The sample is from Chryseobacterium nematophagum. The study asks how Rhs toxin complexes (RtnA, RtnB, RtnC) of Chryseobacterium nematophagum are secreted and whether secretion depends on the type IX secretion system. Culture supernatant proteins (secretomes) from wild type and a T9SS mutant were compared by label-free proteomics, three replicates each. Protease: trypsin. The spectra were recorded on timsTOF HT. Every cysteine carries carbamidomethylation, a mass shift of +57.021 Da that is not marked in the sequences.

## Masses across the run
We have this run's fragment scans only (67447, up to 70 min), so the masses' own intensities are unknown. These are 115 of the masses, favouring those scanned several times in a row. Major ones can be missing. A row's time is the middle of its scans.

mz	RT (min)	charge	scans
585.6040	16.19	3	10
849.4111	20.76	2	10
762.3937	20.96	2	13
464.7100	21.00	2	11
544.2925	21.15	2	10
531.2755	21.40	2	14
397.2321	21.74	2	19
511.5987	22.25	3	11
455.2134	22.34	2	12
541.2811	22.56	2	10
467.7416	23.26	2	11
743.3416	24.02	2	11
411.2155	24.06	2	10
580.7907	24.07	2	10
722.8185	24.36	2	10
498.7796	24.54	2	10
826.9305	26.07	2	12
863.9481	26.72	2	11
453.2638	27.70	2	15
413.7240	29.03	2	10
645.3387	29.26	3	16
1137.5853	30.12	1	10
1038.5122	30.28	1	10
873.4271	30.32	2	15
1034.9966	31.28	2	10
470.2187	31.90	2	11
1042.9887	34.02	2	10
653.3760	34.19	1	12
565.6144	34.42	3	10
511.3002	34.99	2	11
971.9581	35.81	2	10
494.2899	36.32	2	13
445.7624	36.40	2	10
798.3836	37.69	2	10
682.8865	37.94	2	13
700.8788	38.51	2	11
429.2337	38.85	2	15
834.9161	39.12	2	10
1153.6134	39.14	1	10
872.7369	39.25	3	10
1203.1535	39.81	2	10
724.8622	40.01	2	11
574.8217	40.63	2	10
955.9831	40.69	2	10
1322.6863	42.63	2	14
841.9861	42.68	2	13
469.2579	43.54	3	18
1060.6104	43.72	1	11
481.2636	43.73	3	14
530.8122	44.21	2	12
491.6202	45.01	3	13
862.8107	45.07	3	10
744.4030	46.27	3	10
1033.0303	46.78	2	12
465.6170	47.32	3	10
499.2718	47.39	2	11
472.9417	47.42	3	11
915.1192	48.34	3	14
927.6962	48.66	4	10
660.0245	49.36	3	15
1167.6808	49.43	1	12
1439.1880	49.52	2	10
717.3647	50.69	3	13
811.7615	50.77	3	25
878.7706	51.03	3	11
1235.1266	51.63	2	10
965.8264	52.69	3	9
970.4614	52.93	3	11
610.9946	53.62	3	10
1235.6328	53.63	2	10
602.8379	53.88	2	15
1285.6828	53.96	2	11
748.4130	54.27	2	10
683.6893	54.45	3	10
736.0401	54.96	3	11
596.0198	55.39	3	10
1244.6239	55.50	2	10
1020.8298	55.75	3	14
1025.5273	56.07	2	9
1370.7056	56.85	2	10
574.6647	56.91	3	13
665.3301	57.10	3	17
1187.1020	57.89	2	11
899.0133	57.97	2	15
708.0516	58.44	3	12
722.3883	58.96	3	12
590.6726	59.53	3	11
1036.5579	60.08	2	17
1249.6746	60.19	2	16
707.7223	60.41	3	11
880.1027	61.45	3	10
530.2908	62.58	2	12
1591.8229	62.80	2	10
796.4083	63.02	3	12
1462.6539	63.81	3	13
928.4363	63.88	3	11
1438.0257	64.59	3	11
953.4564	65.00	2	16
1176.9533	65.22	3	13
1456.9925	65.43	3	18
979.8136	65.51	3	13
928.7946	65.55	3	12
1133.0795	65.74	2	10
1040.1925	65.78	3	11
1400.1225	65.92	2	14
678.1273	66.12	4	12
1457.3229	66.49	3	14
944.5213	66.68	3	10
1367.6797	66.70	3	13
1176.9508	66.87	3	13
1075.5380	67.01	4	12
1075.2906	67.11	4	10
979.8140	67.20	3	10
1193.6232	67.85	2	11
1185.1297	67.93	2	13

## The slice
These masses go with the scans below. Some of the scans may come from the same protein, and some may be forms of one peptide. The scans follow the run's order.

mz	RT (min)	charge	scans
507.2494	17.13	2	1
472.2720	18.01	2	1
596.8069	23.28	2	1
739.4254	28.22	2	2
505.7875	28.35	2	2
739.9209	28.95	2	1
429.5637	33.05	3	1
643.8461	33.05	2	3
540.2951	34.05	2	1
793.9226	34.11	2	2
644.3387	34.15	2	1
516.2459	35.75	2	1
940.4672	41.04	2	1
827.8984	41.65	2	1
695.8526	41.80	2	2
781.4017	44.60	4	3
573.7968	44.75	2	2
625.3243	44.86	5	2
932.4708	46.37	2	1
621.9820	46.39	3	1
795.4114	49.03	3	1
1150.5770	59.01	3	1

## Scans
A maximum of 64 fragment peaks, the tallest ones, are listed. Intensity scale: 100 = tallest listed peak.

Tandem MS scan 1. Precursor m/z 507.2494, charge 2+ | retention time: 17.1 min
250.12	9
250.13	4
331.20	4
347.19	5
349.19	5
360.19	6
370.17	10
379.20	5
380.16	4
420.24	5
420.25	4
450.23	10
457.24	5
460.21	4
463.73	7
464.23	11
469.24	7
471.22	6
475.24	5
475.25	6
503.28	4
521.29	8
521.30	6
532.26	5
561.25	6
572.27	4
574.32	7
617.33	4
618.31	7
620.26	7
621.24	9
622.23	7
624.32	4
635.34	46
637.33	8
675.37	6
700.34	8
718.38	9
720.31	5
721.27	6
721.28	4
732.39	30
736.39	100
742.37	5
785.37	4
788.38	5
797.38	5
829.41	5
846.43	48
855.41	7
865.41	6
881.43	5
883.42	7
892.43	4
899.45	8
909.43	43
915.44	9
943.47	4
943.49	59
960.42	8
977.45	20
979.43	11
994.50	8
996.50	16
Hits:
* NYTNTATTK, probability 0.99
Peak labels: {"y7": 736.39, "y6": 635.34, "y8^2": 450.23, "a2": 250.12, "y7-H2O": 718.38, "y8": 899.45, "y5": 521.29, "y6-NH3": 618.31, "y8-H2O": 881.43, "y4": 420.24, "y5-H2O": 503.28, "y3-H2O": 331.20, "y6-H2O": 617.33}
Probable co-eluting peptide: APNGTVQEAK (2+), giving y3 347.19, y4 475.25, y5 574.32, y6 675.37, y7 732.39, b8 797.38, y8 846.43, y9 943.49

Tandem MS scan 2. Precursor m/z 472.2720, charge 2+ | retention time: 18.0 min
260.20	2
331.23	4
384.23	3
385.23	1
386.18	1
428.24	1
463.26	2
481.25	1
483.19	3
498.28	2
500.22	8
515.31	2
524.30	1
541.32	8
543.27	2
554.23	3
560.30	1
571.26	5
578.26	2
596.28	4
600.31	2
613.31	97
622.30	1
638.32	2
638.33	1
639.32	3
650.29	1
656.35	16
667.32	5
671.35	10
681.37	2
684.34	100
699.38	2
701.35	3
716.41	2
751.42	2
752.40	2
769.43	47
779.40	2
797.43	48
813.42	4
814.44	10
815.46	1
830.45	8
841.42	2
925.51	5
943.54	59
Hits:
* LNRNDALK, probability 0.99
Peak labels: {"b6": 684.34, "b5": 613.31, "prec": 943.54, "b7": 797.43, "a7": 769.43, "a6": 656.35, "y7": 830.45, "int NRND": 500.22, "b6-NH3": 667.32, "y3": 331.23, "b5-NH3": 596.28, "y7-NH3": 813.42, "b3": 384.23, "prec-H2O^2": 463.26, "y6-NH3": 699.38, "b4": 498.28, "y6": 716.41, "y2": 260.20, "y5": 560.30, "b4-NH3": 481.25, "int RND": 386.18}

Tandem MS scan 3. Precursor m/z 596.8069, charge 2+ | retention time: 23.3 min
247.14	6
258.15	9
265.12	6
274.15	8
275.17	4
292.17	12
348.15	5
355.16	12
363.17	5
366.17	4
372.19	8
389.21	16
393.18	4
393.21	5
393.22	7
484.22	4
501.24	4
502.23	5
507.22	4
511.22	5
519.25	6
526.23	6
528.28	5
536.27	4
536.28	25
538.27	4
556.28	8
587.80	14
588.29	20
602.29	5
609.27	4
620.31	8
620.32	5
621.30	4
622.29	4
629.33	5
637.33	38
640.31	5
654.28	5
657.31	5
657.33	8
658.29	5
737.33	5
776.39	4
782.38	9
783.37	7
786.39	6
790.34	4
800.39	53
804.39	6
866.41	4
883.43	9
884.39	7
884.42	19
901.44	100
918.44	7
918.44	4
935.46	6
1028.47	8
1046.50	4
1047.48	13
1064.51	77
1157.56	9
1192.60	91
Hits:
* KYTYTFNQK, probability 0.99
Peak labels: {"y7": 901.44, "prec": 1192.60, "y8": 1064.51, "y6": 800.39, "y5": 637.33, "y4": 536.28, "prec-NH3^2": 588.29, "y7-NH3": 884.42, "y3": 389.21, "prec-H2O^2": 587.80, "y8-NH3": 1047.48, "b2": 292.17, "y2-NH3": 258.15, "y6-H2O": 782.38, "y7-H2O": 883.43, "y3-NH3": 372.19, "b5": 657.33, "b4": 556.28, "y5-NH3": 620.31, "b2-H2O": 274.15, "b7": 918.44, "y6-NH3": 783.37, "int YT": 265.12, "y4-NH3": 519.25, "int YTFN": 526.23, "b6": 804.39, "b6-H2O": 786.39, "int TFN": 363.17, "int TYT-H2O": 348.15, "b3": 393.21, "a4": 528.28, "a5": 629.33, "a6": 776.39, "b4-H2O": 538.27, "int TYT": 366.17, "y2": 275.17, "b8": 1046.50}

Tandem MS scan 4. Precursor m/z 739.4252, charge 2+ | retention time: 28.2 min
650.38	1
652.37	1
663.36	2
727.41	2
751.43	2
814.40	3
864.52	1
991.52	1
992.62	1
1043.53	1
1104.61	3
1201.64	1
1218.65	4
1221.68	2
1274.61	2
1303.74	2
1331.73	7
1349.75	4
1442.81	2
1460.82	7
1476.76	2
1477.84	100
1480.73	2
Hits:
* KQNDKLTYINIK, probability 0.99
Peak labels: {"prec": 1477.84, "b11": 1331.73, "y11": 1349.75, "b10": 1218.65, "b9": 1104.61, "y6": 751.43, "a11": 1303.74, "b6": 727.41, "y10": 1221.68, "b8": 991.52, "y5": 650.38, "y7": 864.52, "y8": 992.62, "b10-NH3": 1201.64}

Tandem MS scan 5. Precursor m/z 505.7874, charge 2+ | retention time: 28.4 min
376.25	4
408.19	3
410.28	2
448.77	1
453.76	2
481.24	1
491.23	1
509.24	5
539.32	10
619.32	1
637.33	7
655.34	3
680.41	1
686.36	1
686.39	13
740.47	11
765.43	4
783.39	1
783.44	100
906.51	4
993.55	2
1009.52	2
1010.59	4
Hits:
* NLPFYTKK, probability 0.99
Peak labels: {"y6": 783.44, "y5": 686.39, "y4": 539.32, "int PFYTK": 637.33, "int PFYT": 509.24, "y6-H2O": 765.43, "y3": 376.25, "int PFY": 408.19, "y7^2": 448.77}

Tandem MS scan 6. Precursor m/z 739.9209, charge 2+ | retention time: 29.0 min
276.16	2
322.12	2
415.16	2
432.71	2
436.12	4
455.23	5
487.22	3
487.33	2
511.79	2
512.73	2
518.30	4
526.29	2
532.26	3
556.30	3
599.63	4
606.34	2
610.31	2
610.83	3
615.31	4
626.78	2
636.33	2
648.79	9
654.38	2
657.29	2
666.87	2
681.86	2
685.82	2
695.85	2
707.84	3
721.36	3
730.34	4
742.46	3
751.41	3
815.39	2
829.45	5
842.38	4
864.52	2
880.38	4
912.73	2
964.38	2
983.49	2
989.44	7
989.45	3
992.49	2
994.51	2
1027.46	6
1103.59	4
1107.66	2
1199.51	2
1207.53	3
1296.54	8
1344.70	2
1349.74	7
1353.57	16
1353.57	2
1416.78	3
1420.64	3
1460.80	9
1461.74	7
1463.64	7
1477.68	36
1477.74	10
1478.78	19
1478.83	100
Hits: unidentified

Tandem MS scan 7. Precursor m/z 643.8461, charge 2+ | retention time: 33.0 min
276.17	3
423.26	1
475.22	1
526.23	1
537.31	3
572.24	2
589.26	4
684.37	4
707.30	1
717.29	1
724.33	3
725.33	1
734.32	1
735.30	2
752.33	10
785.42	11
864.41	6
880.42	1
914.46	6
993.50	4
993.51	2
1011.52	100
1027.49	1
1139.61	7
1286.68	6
Hits:
* FKPETFNYIK, probability 0.99
Peak labels: {"y8": 1011.52, "y6": 785.42, "int PETFNY": 752.33, "y9": 1139.61, "y7": 914.46, "prec": 1286.68, "int PETFN": 589.26, "y5": 684.37, "y4": 537.31, "b2": 276.17, "y8-H2O": 993.51, "b8": 1027.49, "int PETF": 475.22, "y3": 423.26}

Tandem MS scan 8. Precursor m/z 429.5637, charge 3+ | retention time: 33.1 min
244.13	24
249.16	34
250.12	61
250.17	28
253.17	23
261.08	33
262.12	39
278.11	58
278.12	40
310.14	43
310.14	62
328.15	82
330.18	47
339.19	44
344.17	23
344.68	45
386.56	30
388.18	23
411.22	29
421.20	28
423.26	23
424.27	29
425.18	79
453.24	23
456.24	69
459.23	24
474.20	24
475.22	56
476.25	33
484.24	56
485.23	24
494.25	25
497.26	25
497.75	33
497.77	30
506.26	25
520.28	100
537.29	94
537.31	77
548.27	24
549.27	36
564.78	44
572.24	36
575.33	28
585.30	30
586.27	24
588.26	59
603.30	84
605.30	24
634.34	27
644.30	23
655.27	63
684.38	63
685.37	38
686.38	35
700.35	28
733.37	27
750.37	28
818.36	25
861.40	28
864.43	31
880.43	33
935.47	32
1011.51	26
The same neutral mass as scan 7, at another charge and at about the same time. Recurring here: that scan's y3, y4, y5 and y8.
Hits:
* FKPETFNYIK, probability 0.90
Peak labels: {"y4-NH3": 520.28, "b5": 603.30, "int FNY": 425.18, "y4": 537.31, "y5": 684.38, "int PETF": 475.22, "y8-NH3^2": 497.75, "b7": 864.43, "y8-H2O^2+i": 497.77, "b5-H2O": 585.30, "b6": 750.37, "b6-NH3": 733.37, "y8": 1011.51, "y8-H2O^2": 497.26, "y8^2": 506.26, "y3": 423.26}

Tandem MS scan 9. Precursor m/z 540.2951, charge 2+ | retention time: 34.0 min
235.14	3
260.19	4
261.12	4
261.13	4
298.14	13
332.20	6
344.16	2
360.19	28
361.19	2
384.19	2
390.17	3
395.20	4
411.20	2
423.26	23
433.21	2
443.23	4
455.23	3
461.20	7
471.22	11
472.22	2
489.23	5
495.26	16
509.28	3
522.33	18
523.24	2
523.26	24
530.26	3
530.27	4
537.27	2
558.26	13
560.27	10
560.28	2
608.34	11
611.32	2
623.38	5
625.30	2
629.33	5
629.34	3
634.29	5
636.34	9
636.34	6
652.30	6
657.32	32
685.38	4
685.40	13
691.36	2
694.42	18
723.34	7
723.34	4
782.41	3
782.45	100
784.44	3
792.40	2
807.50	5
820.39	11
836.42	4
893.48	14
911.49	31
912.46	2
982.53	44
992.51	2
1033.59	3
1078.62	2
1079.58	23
Hits:
* PAEPYVYLK, probability 0.99
Peak labels: {"y6": 782.45, "y8": 982.53, "b6": 657.32, "y7": 911.49, "int PYV": 360.19, "int PYVY": 523.26, "y3": 423.26, "prec": 1079.58, "y4": 522.33, "y7-H2O": 893.48, "y5": 685.40, "b5": 558.26, "b3": 298.14, "b7": 820.39, "int PYVYL": 636.34, "int AEPY": 461.20, "int EPYV": 489.23, "a6": 629.33, "b4": 395.20, "int PY": 261.13, "a5": 530.26, "int EPY": 390.17}

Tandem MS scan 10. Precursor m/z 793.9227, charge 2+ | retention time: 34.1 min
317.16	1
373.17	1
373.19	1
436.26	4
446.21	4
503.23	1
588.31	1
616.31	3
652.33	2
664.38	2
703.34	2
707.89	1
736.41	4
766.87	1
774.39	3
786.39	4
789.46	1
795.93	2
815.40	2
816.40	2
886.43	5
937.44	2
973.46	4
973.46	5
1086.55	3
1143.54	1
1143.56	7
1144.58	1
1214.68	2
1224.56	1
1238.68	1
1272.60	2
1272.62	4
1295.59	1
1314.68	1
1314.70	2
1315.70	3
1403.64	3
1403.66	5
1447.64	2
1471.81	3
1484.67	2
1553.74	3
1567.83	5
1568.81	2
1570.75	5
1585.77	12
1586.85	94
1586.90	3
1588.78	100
Hits:
* DGSLVERPTIGLSDK, probability 0.90
Peak labels: {"prec": 1586.85, "y14^2": 736.41, "y14": 1471.81, "y11": 1214.68, "y12^2": 664.38, "b12": 1238.68, "y13^2": 707.89, "b4": 373.17}

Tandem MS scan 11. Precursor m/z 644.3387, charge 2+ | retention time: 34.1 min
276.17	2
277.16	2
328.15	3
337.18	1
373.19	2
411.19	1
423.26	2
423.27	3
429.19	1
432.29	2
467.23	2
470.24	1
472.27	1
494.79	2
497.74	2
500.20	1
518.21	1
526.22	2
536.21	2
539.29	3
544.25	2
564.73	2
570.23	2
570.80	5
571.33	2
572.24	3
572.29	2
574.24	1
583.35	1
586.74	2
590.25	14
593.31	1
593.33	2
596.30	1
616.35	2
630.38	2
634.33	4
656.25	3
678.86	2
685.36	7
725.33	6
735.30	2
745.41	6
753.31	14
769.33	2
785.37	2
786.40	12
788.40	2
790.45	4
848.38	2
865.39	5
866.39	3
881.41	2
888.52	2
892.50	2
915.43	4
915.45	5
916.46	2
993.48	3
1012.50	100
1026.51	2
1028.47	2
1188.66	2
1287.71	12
Compared with scan 7, this peptide measures about 0.99 Da heavier. Shared peaks include that scan's b2 and y3. Shifted by that mass: scan 7's b8 to 1028.47, y5 to 685.36, y6 to 786.40, y7 to 915.45, y8 to 1012.50.
Hits:
* FKPETFN(deam)YIK, probability 0.98
Peak labels: {"y8": 1012.50, "int PETFN(deam)": 590.25, "int PETFN(deam)Y": 753.31, "y6": 786.40, "y5": 685.36, "b7": 865.39, "y7": 915.45, "y9^2": 570.80, "int PET": 328.15, "int YI": 277.16, "b2": 276.17, "y3": 423.26, "b8": 1028.47, "b7-NH3": 848.38}

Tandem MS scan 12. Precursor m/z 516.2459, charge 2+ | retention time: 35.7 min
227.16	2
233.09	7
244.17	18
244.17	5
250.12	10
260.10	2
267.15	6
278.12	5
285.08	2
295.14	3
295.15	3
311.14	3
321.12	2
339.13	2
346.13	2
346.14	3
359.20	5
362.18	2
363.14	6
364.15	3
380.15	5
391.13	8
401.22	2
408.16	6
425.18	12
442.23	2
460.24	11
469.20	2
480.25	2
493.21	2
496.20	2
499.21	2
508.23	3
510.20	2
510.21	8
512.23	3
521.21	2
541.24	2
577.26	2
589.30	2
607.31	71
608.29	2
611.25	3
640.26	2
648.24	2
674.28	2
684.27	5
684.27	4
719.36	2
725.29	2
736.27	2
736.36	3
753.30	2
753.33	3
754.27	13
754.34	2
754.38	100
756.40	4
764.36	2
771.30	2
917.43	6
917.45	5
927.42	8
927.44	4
Hits:
* NYFFTDPK, probability 0.99
Peak labels: {"y6": 754.38, "y5": 607.31, "y2": 244.17, "b3": 425.18, "y4": 460.24, "a2": 250.12, "b3-NH3": 408.16, "y7": 917.45, "b2": 278.12, "y3": 359.20, "int FTD": 364.15, "int FTD-H2O": 346.14, "y6-H2O": 736.36, "int YF": 311.14, "y5-H2O": 589.30, "b2-H2O": 260.10, "b6-NH3": 771.30, "y4-H2O": 442.23}

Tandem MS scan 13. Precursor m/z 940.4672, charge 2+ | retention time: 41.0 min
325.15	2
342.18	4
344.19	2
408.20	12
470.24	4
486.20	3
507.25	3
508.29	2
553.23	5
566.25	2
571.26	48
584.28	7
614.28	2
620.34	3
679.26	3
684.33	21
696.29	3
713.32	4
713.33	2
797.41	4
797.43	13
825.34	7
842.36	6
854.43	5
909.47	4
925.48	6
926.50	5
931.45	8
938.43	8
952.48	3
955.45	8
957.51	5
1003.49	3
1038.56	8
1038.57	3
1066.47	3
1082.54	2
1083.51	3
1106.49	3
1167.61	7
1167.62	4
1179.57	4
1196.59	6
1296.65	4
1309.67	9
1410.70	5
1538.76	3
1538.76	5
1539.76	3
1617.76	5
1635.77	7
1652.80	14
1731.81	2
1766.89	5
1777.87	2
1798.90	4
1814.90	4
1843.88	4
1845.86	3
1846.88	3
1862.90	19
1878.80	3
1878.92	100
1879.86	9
Hits:
* NLNQNEEIQLIYNM(ox)K, probability 0.99
Peak labels: {"y4": 571.26, "y5": 684.33, "y13": 1652.80, "y6": 797.43, "y3": 408.20, "b11": 1309.67, "b8-NH3": 938.43, "prec-H2O^2": 931.45, "b8": 955.45, "y8": 1038.56, "y13-NH3": 1635.77, "b5": 584.28, "b7-NH3": 825.34, "y9": 1167.61, "b7": 842.36, "b10": 1196.59, "y7": 925.48, "y11": 1410.70, "b10-NH3": 1179.57, "b6": 713.32, "y10": 1296.65, "b3": 342.18, "b4": 470.24, "y12+i": 1539.76, "b6-NH3": 696.29, "y5-CH4SO": 620.34, "b9": 1083.51, "b9-NH3": 1066.47, "y12": 1538.76, "y4-CH4SO": 507.25, "b3-NH3": 325.15, "y3-CH4SO": 344.19}

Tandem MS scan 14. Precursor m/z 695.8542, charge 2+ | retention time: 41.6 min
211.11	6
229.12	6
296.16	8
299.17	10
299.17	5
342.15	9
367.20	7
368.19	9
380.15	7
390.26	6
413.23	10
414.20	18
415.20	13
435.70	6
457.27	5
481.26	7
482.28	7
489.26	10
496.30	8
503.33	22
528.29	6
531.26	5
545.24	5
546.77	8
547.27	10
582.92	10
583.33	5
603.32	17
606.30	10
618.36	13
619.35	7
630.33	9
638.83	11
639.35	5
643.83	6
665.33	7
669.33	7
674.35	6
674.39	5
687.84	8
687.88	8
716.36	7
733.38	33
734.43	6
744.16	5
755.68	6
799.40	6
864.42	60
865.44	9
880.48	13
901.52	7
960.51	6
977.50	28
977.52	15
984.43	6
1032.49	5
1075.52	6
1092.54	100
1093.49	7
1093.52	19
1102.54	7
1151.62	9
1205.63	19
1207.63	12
Hits:
* NAIDLMN(deam)DLKSR, probability 0.98
Peak labels: {"y9": 1092.54, "y7": 864.42, "y6": 733.38, "y8": 977.50, "y4": 503.33, "y10": 1205.63, "b4": 414.20, "y10^2": 603.32, "y5": 618.36, "y11^2": 638.83, "b3": 299.17, "y8^2": 489.26, "y11-NH3^2": 630.33, "y9^2": 546.77, "y6^2": 367.20, "y6-NH3": 716.36, "b9-NH3": 984.43, "y9-NH3": 1075.52}

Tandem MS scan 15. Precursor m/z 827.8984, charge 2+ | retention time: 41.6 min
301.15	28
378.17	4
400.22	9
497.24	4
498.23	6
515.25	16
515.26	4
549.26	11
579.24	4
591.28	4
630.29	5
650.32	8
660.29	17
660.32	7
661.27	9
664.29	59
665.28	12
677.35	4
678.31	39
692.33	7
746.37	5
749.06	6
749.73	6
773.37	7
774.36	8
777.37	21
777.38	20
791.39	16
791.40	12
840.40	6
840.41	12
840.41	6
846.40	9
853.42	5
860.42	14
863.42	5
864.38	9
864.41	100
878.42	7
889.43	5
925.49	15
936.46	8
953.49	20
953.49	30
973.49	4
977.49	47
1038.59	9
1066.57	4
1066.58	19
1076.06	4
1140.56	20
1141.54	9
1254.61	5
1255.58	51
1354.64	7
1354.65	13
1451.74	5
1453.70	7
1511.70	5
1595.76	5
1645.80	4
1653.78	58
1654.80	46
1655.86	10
Hits:
* SNVVDYISLN(deam)GTSER, probability 0.98
Peak labels: {"y8": 864.41, "y6": 664.29, "y11": 1255.58, "y9": 977.49, "prec": 1654.80, "b6": 678.31, "b3": 301.15, "y7": 777.37, "y10": 1140.56, "b5": 515.25, "b7": 791.39, "b8-H2O": 860.42, "y12": 1354.65, "y5": 549.26, "b4": 400.22, "y8-H2O": 846.40, "b7-NH3": 774.36, "b8": 878.42, "b5-H2O": 497.24, "b9-H2O": 973.49}

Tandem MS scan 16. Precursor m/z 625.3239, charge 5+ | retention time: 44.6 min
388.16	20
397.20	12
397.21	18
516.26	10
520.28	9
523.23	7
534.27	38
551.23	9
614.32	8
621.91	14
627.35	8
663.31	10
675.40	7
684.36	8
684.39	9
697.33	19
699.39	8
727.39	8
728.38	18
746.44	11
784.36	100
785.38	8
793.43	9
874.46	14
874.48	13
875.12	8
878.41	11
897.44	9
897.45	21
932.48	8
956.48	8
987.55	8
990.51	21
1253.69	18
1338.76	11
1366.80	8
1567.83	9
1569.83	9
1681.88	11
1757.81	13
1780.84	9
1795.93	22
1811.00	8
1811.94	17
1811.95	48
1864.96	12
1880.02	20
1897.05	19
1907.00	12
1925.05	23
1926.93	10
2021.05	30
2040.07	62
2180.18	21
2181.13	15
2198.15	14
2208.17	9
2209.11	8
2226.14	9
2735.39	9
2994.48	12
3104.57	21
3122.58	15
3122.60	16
Hits:
* KDGSLVERPTIGLSDKDIDWLSYHYSK, probability 0.90
Peak labels: {"y6": 784.36, "b19": 2040.07, "b17": 1811.95, "y4": 534.27, "b18": 1925.05, "y7": 897.45, "int SYH": 388.16, "y5": 697.33, "a18": 1897.05, "b12": 1253.69, "y3": 397.21, "prec": 3122.60, "prec-NH3^5": 621.91, "a20": 2198.15, "b18-H2O": 1907.00, "y26": 2994.48, "y4-H2O": 516.26, "y16": 1926.93, "b20": 2226.14, "y23": 2735.39, "b20-H2O": 2208.17, "int SYHY": 551.23, "b12^2": 627.35, "b20-NH3": 2209.11}

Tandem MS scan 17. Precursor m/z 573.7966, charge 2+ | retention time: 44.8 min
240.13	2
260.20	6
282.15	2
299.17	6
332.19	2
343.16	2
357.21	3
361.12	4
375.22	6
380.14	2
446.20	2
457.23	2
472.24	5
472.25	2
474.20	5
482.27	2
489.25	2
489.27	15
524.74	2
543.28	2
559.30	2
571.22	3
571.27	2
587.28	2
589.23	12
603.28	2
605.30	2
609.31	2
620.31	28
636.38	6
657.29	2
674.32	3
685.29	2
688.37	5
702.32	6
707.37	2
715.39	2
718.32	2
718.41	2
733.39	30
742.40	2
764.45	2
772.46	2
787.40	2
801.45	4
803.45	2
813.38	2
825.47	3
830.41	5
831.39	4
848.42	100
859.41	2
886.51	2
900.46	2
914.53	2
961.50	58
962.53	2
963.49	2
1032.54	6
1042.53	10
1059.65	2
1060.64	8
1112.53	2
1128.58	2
Against scan 14, the neutral mass is about 244.12 Da lighter. The peaks in common include that scan's b3. Shifted by that mass: that scan's y6 to 489.27 (y4 here), y7 to 620.31 (y5 here), y8 to 733.39 (y6 here), y9 to 848.42 (y7 here), y10 to 961.50 (y8 here).
Hits:
* NAIDLMNDLK, probability 0.99
Peak labels: {"y7": 848.42, "y8": 961.50, "y6": 733.39, "y5": 620.31, "y4": 489.27, "y3": 375.22, "b3": 299.17, "y9": 1032.54, "y2": 260.20, "int DLMN": 474.20, "y7-H2O": 830.41, "y4-NH3": 472.24, "int MND": 361.12, "y7-NH3": 831.39, "y3-H2O": 357.21, "b3-NH3": 282.15, "int NDL": 343.16, "y5-NH3": 603.28, "y6-H2O": 715.39, "y8-H2O^2": 472.25}

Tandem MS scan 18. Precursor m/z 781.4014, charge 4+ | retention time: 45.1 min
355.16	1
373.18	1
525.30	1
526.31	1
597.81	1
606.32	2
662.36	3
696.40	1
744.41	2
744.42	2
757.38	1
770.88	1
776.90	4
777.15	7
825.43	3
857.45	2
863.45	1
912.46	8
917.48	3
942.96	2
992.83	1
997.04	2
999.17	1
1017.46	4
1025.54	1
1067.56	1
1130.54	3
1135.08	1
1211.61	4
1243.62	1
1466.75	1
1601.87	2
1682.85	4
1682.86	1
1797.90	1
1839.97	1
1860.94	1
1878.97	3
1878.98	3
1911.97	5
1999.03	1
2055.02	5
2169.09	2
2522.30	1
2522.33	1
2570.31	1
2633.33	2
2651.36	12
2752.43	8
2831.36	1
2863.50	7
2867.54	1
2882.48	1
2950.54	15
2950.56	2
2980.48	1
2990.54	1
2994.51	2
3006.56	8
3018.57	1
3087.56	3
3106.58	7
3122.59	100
Hits:
* DGSLVERPTIGLSDKDIDWLSYHYSKK, probability 0.99
Peak labels: {"prec": 3122.59, "y25": 2950.54, "y22": 2651.36, "y7": 912.46, "prec-NH3^4": 777.15, "y24": 2863.50, "b18": 1911.97, "y17": 2055.02, "y9": 1211.61, "prec-H2O^4": 776.90, "y13": 1682.85, "y5": 662.36, "y23^3": 917.48, "y6": 825.43, "y15^2": 942.96, "y9^2": 606.32, "y22-H2O": 2633.33, "b4-H2O": 355.16, "y4": 525.30, "b25-NH3": 2831.36, "b7": 757.38, "b4": 373.18, "y9-NH3^2": 597.81, "y25-H2O^2": 1466.75, "y8": 1025.54, "y14": 1797.90, "y19^2": 1135.08, "b26^3": 992.83, "y26-NH3": 2990.54, "y21": 2522.30}

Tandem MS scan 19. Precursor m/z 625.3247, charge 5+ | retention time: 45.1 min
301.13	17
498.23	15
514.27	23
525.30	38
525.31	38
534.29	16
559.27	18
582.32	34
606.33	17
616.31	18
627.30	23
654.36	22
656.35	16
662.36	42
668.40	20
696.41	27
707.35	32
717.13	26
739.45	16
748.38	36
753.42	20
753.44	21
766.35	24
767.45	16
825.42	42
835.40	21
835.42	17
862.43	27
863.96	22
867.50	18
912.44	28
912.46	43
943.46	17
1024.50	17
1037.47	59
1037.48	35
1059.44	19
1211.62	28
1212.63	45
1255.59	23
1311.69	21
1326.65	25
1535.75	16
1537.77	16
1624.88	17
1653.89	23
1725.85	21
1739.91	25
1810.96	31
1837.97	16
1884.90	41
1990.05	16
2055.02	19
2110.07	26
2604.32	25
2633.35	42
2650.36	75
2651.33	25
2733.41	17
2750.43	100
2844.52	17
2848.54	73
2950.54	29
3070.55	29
The same neutral mass as scan 18, in a different charge state and at about the same time. Shared peaks include scan 18's y5, y6, y7, y9, y9^2, y17, y22 and y25.
Hits:
* DGSLVERPTIGLSDKDIDWLSYHYSKK, probability 0.90
Peak labels: {"y23": 2750.43, "y7": 912.46, "y6": 825.42, "y22-H2O": 2633.35, "y5": 662.36, "y15": 1884.90, "y4": 525.30, "y25": 2950.54, "y9": 1211.62, "y22": 2651.33, "y10": 1326.65, "b13-H2O^2": 654.36, "y17": 2055.02, "y9^2": 606.33, "y23-NH3": 2733.41}

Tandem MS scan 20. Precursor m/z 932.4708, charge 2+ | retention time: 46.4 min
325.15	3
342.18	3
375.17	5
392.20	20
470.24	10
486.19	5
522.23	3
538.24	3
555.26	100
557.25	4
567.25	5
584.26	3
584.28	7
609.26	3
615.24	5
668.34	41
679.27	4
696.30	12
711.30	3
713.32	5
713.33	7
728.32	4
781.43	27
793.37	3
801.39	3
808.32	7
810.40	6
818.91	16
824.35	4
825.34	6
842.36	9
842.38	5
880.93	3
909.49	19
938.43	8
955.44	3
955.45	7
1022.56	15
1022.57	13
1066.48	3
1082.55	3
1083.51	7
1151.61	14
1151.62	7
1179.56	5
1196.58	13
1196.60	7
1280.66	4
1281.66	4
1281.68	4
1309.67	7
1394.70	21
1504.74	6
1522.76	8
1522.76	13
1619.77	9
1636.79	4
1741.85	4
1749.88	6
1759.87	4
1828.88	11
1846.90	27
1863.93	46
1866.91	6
Against scan 13, the neutral mass is about 15.99 Da lighter. The peaks in common include that scan's b4, b5, b6, b7, b8, b9, b10 and b11. Moved by the same mass: that scan's y3 to 392.20, y4 to 555.26, y5 to 668.34, y6 to 781.43, y7 to 909.49.
Hits:
* NLNQNEEIQLIYNMK, probability 0.99
Peak labels: {"y4": 555.26, "prec": 1863.93, "y5": 668.34, "y6": 781.43, "y11": 1394.70, "y3": 392.20, "y7": 909.49, "y13^2": 818.91, "y9": 1151.61, "b10": 1196.58, "y8": 1022.57, "b6-NH3": 696.30, "b4": 470.24, "y13-NH3": 1619.77, "b7": 842.36, "b8-NH3": 938.43, "y12": 1522.76, "b5": 584.28, "b6": 713.33, "b9": 1083.51, "b11": 1309.67, "y14": 1749.88, "y12-H2O": 1504.74, "b7-NH3": 825.34, "y13-NH3^2": 810.40, "b10-NH3": 1179.56, "int NQNE": 486.19, "b5-NH3": 567.25, "y3-NH3": 375.17, "y10+i": 1281.66, "a11": 1281.68, "y13": 1636.79, "y10": 1280.66, "b7-H2O": 824.35, "b9-NH3": 1066.48, "b3-NH3": 325.15, "y4-NH3": 538.24, "b8": 955.44, "b3": 342.18, "int IYNM": 522.23}

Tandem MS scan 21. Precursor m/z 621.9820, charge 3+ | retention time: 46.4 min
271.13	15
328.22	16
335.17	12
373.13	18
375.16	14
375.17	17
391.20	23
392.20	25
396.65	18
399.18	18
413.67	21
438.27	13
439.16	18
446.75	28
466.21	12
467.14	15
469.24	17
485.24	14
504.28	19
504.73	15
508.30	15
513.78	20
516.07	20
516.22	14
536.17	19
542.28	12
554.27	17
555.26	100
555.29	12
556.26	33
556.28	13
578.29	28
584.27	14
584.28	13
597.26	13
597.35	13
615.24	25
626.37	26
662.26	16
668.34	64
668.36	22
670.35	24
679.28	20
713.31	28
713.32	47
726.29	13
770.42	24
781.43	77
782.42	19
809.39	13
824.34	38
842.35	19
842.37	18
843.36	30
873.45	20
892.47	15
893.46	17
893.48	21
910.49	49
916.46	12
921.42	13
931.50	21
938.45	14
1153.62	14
The same neutral mass as scan 20, in a different charge state and at about the same time. The peaks in common include scan 20's b5, b6, b7, y3, y4, y5 and y6.
Hits:
* NLNQNEEIQLIYNMK, probability 0.99
Peak labels: {"y4": 555.26, "y6": 781.43, "y5": 668.34, "b6": 713.32, "y3": 392.20, "int IYN": 391.20, "int LIYN": 504.28, "int NEE": 373.13, "b7": 842.37, "y3-NH3": 375.17, "y7-NH3": 892.47, "b5": 584.28}

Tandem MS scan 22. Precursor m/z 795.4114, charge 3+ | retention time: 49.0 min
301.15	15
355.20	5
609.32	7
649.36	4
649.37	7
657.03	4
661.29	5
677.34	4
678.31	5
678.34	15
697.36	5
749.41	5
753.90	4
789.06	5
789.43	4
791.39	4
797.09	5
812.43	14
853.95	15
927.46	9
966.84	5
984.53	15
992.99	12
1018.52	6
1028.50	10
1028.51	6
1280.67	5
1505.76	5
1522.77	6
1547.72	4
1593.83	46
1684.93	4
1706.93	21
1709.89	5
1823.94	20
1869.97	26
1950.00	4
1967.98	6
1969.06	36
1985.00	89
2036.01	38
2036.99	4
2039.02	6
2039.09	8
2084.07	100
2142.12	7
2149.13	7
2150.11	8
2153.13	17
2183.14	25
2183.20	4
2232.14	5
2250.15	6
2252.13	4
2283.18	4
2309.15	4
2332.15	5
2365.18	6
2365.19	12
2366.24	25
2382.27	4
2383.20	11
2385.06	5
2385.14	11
Against scan 15, the neutral mass is about 729.43 Da heavier. The peaks in common include that scan's b3, b6 and b7. Moved by the same mass: that scan's y8 to 1593.83 (y14 here), y9 to 1706.93 (y15 here), y10 to 1869.97 (y16 here), y11 to 1985.00 (y17 here), y12 to 2084.07 (y18 here).
Hits:
* SNVVDYISLNGTSERNDILFK, probability 0.90
Peak labels: {"y18": 2084.07, "y17": 1985.00, "y14": 1593.83, "y16": 1869.97, "y19": 2183.14, "y15": 1706.93, "y15^2": 853.95, "b3": 301.15, "y17^2": 992.99, "y17-NH3": 1967.98, "y6": 749.41, "b6": 678.31, "y12^2": 697.36, "b6-NH3": 661.29, "b7": 791.39, "y13^2": 753.90}

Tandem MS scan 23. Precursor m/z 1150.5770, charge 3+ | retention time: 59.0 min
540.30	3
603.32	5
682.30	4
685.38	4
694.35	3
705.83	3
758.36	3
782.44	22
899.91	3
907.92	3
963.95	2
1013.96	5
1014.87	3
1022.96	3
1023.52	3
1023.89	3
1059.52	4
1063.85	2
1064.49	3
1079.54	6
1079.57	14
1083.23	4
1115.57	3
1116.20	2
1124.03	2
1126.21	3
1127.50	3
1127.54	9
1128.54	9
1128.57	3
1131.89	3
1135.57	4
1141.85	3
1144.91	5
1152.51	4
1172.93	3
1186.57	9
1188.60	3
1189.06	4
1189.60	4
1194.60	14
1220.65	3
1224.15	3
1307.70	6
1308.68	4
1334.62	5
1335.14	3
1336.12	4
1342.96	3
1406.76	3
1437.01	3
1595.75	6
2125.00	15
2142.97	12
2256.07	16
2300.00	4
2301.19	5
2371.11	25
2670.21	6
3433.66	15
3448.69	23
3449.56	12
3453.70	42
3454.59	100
Hits:
* NDILFKDNDIFYDNSQTVLDPAEPYVYLK, probability 0.90
Peak labels: {"b20": 2371.11, "y6": 782.44, "b19": 2256.07, "b18-H2O": 2125.00, "y9": 1079.57, "y10": 1194.60, "b18": 2142.97, "b19^2": 1128.54, "b27^2": 1595.75, "y11": 1307.70, "b23^2": 1334.62, "prec-NH3^3": 1144.91, "b17-NH3^2": 1013.96, "b5": 603.32, "b10+i": 1189.60, "y9^2": 540.30, "b15^2": 907.92, "b10": 1188.60, "y12": 1406.76}

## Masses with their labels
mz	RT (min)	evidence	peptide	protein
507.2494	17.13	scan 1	NYTNTATTK	Peptidase M12A domain-containing protein (A0A3M7LB54)
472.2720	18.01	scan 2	LNRNDALK	Peptidase M12A domain-containing protein (A0A3M7LB54)
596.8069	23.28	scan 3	KYTYTFNQK	Peptidase M12A domain-containing protein (A0A3M7LB54)
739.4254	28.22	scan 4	KQNDKLTYINIK	Peptidase M12A domain-containing protein (A0A3M7LB54)
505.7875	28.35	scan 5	NLPFYTKK	Peptidase M12A domain-containing protein (A0A3M7LB54)
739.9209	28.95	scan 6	no label	-
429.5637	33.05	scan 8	FKPETFNYIK	Peptidase M12A domain-containing protein (A0A3M7LB54)
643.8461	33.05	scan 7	FKPETFNYIK	Peptidase M12A domain-containing protein (A0A3M7LB54)
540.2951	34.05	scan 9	PAEPYVYLK	Peptidase M12A domain-containing protein (A0A3M7LB54)
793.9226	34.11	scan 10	DGSLVERPTIGLSDK	Peptidase M12A domain-containing protein (A0A3M7LB54)
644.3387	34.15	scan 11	FKPETFN(deam)YIK	Peptidase M12A domain-containing protein (A0A3M7LB54)
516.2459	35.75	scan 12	NYFFTDPK	Peptidase M12A domain-containing protein (A0A3M7LB54)
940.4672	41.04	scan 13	NLNQNEEIQLIYNM(ox)K	Peptidase M12A domain-containing protein (A0A3M7LB54)
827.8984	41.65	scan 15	SNVVDYISLN(deam)GTSER	Peptidase M12A domain-containing protein (A0A3M7LB54)
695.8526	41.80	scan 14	NAIDLMN(deam)DLKSR	Peptidase M12A domain-containing protein (A0A3M7LB54)
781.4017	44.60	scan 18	DGSLVERPTIGLSDKDIDWLSYHYSKK	Peptidase M12A domain-containing protein (A0A3M7LB54)
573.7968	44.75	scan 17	NAIDLMNDLK	Peptidase M12A domain-containing protein (A0A3M7LB54)
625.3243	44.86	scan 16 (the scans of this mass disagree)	KDGSLVERPTIGLSDKDIDWLSYHYSK	Peptidase M12A domain-containing protein (A0A3M7LB54)
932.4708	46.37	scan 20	NLNQNEEIQLIYNMK	Peptidase M12A domain-containing protein (A0A3M7LB54)
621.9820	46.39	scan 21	NLNQNEEIQLIYNMK	Peptidase M12A domain-containing protein (A0A3M7LB54)
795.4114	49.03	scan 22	SNVVDYISLNGTSERNDILFK	Peptidase M12A domain-containing protein (A0A3M7LB54)
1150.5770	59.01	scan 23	NDILFKDNDIFYDNSQTVLDPAEPYVYLK	Peptidase M12A domain-containing protein (A0A3M7LB54)

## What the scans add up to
- Scans 1, 2, 3, 4, 5, 7, 8, 9, 10, 11, 12, 13, 14, 15, 16, 17, 18, 19, 20, 21, 22 and 23: 17 peptides of Peptidase M12A domain-containing protein (D1632_10425, A0A3M7LB54). These scans cover residues 205-222, 263-309, 335-349, 352-404, 413-429 and 444-455 of its 610 residues.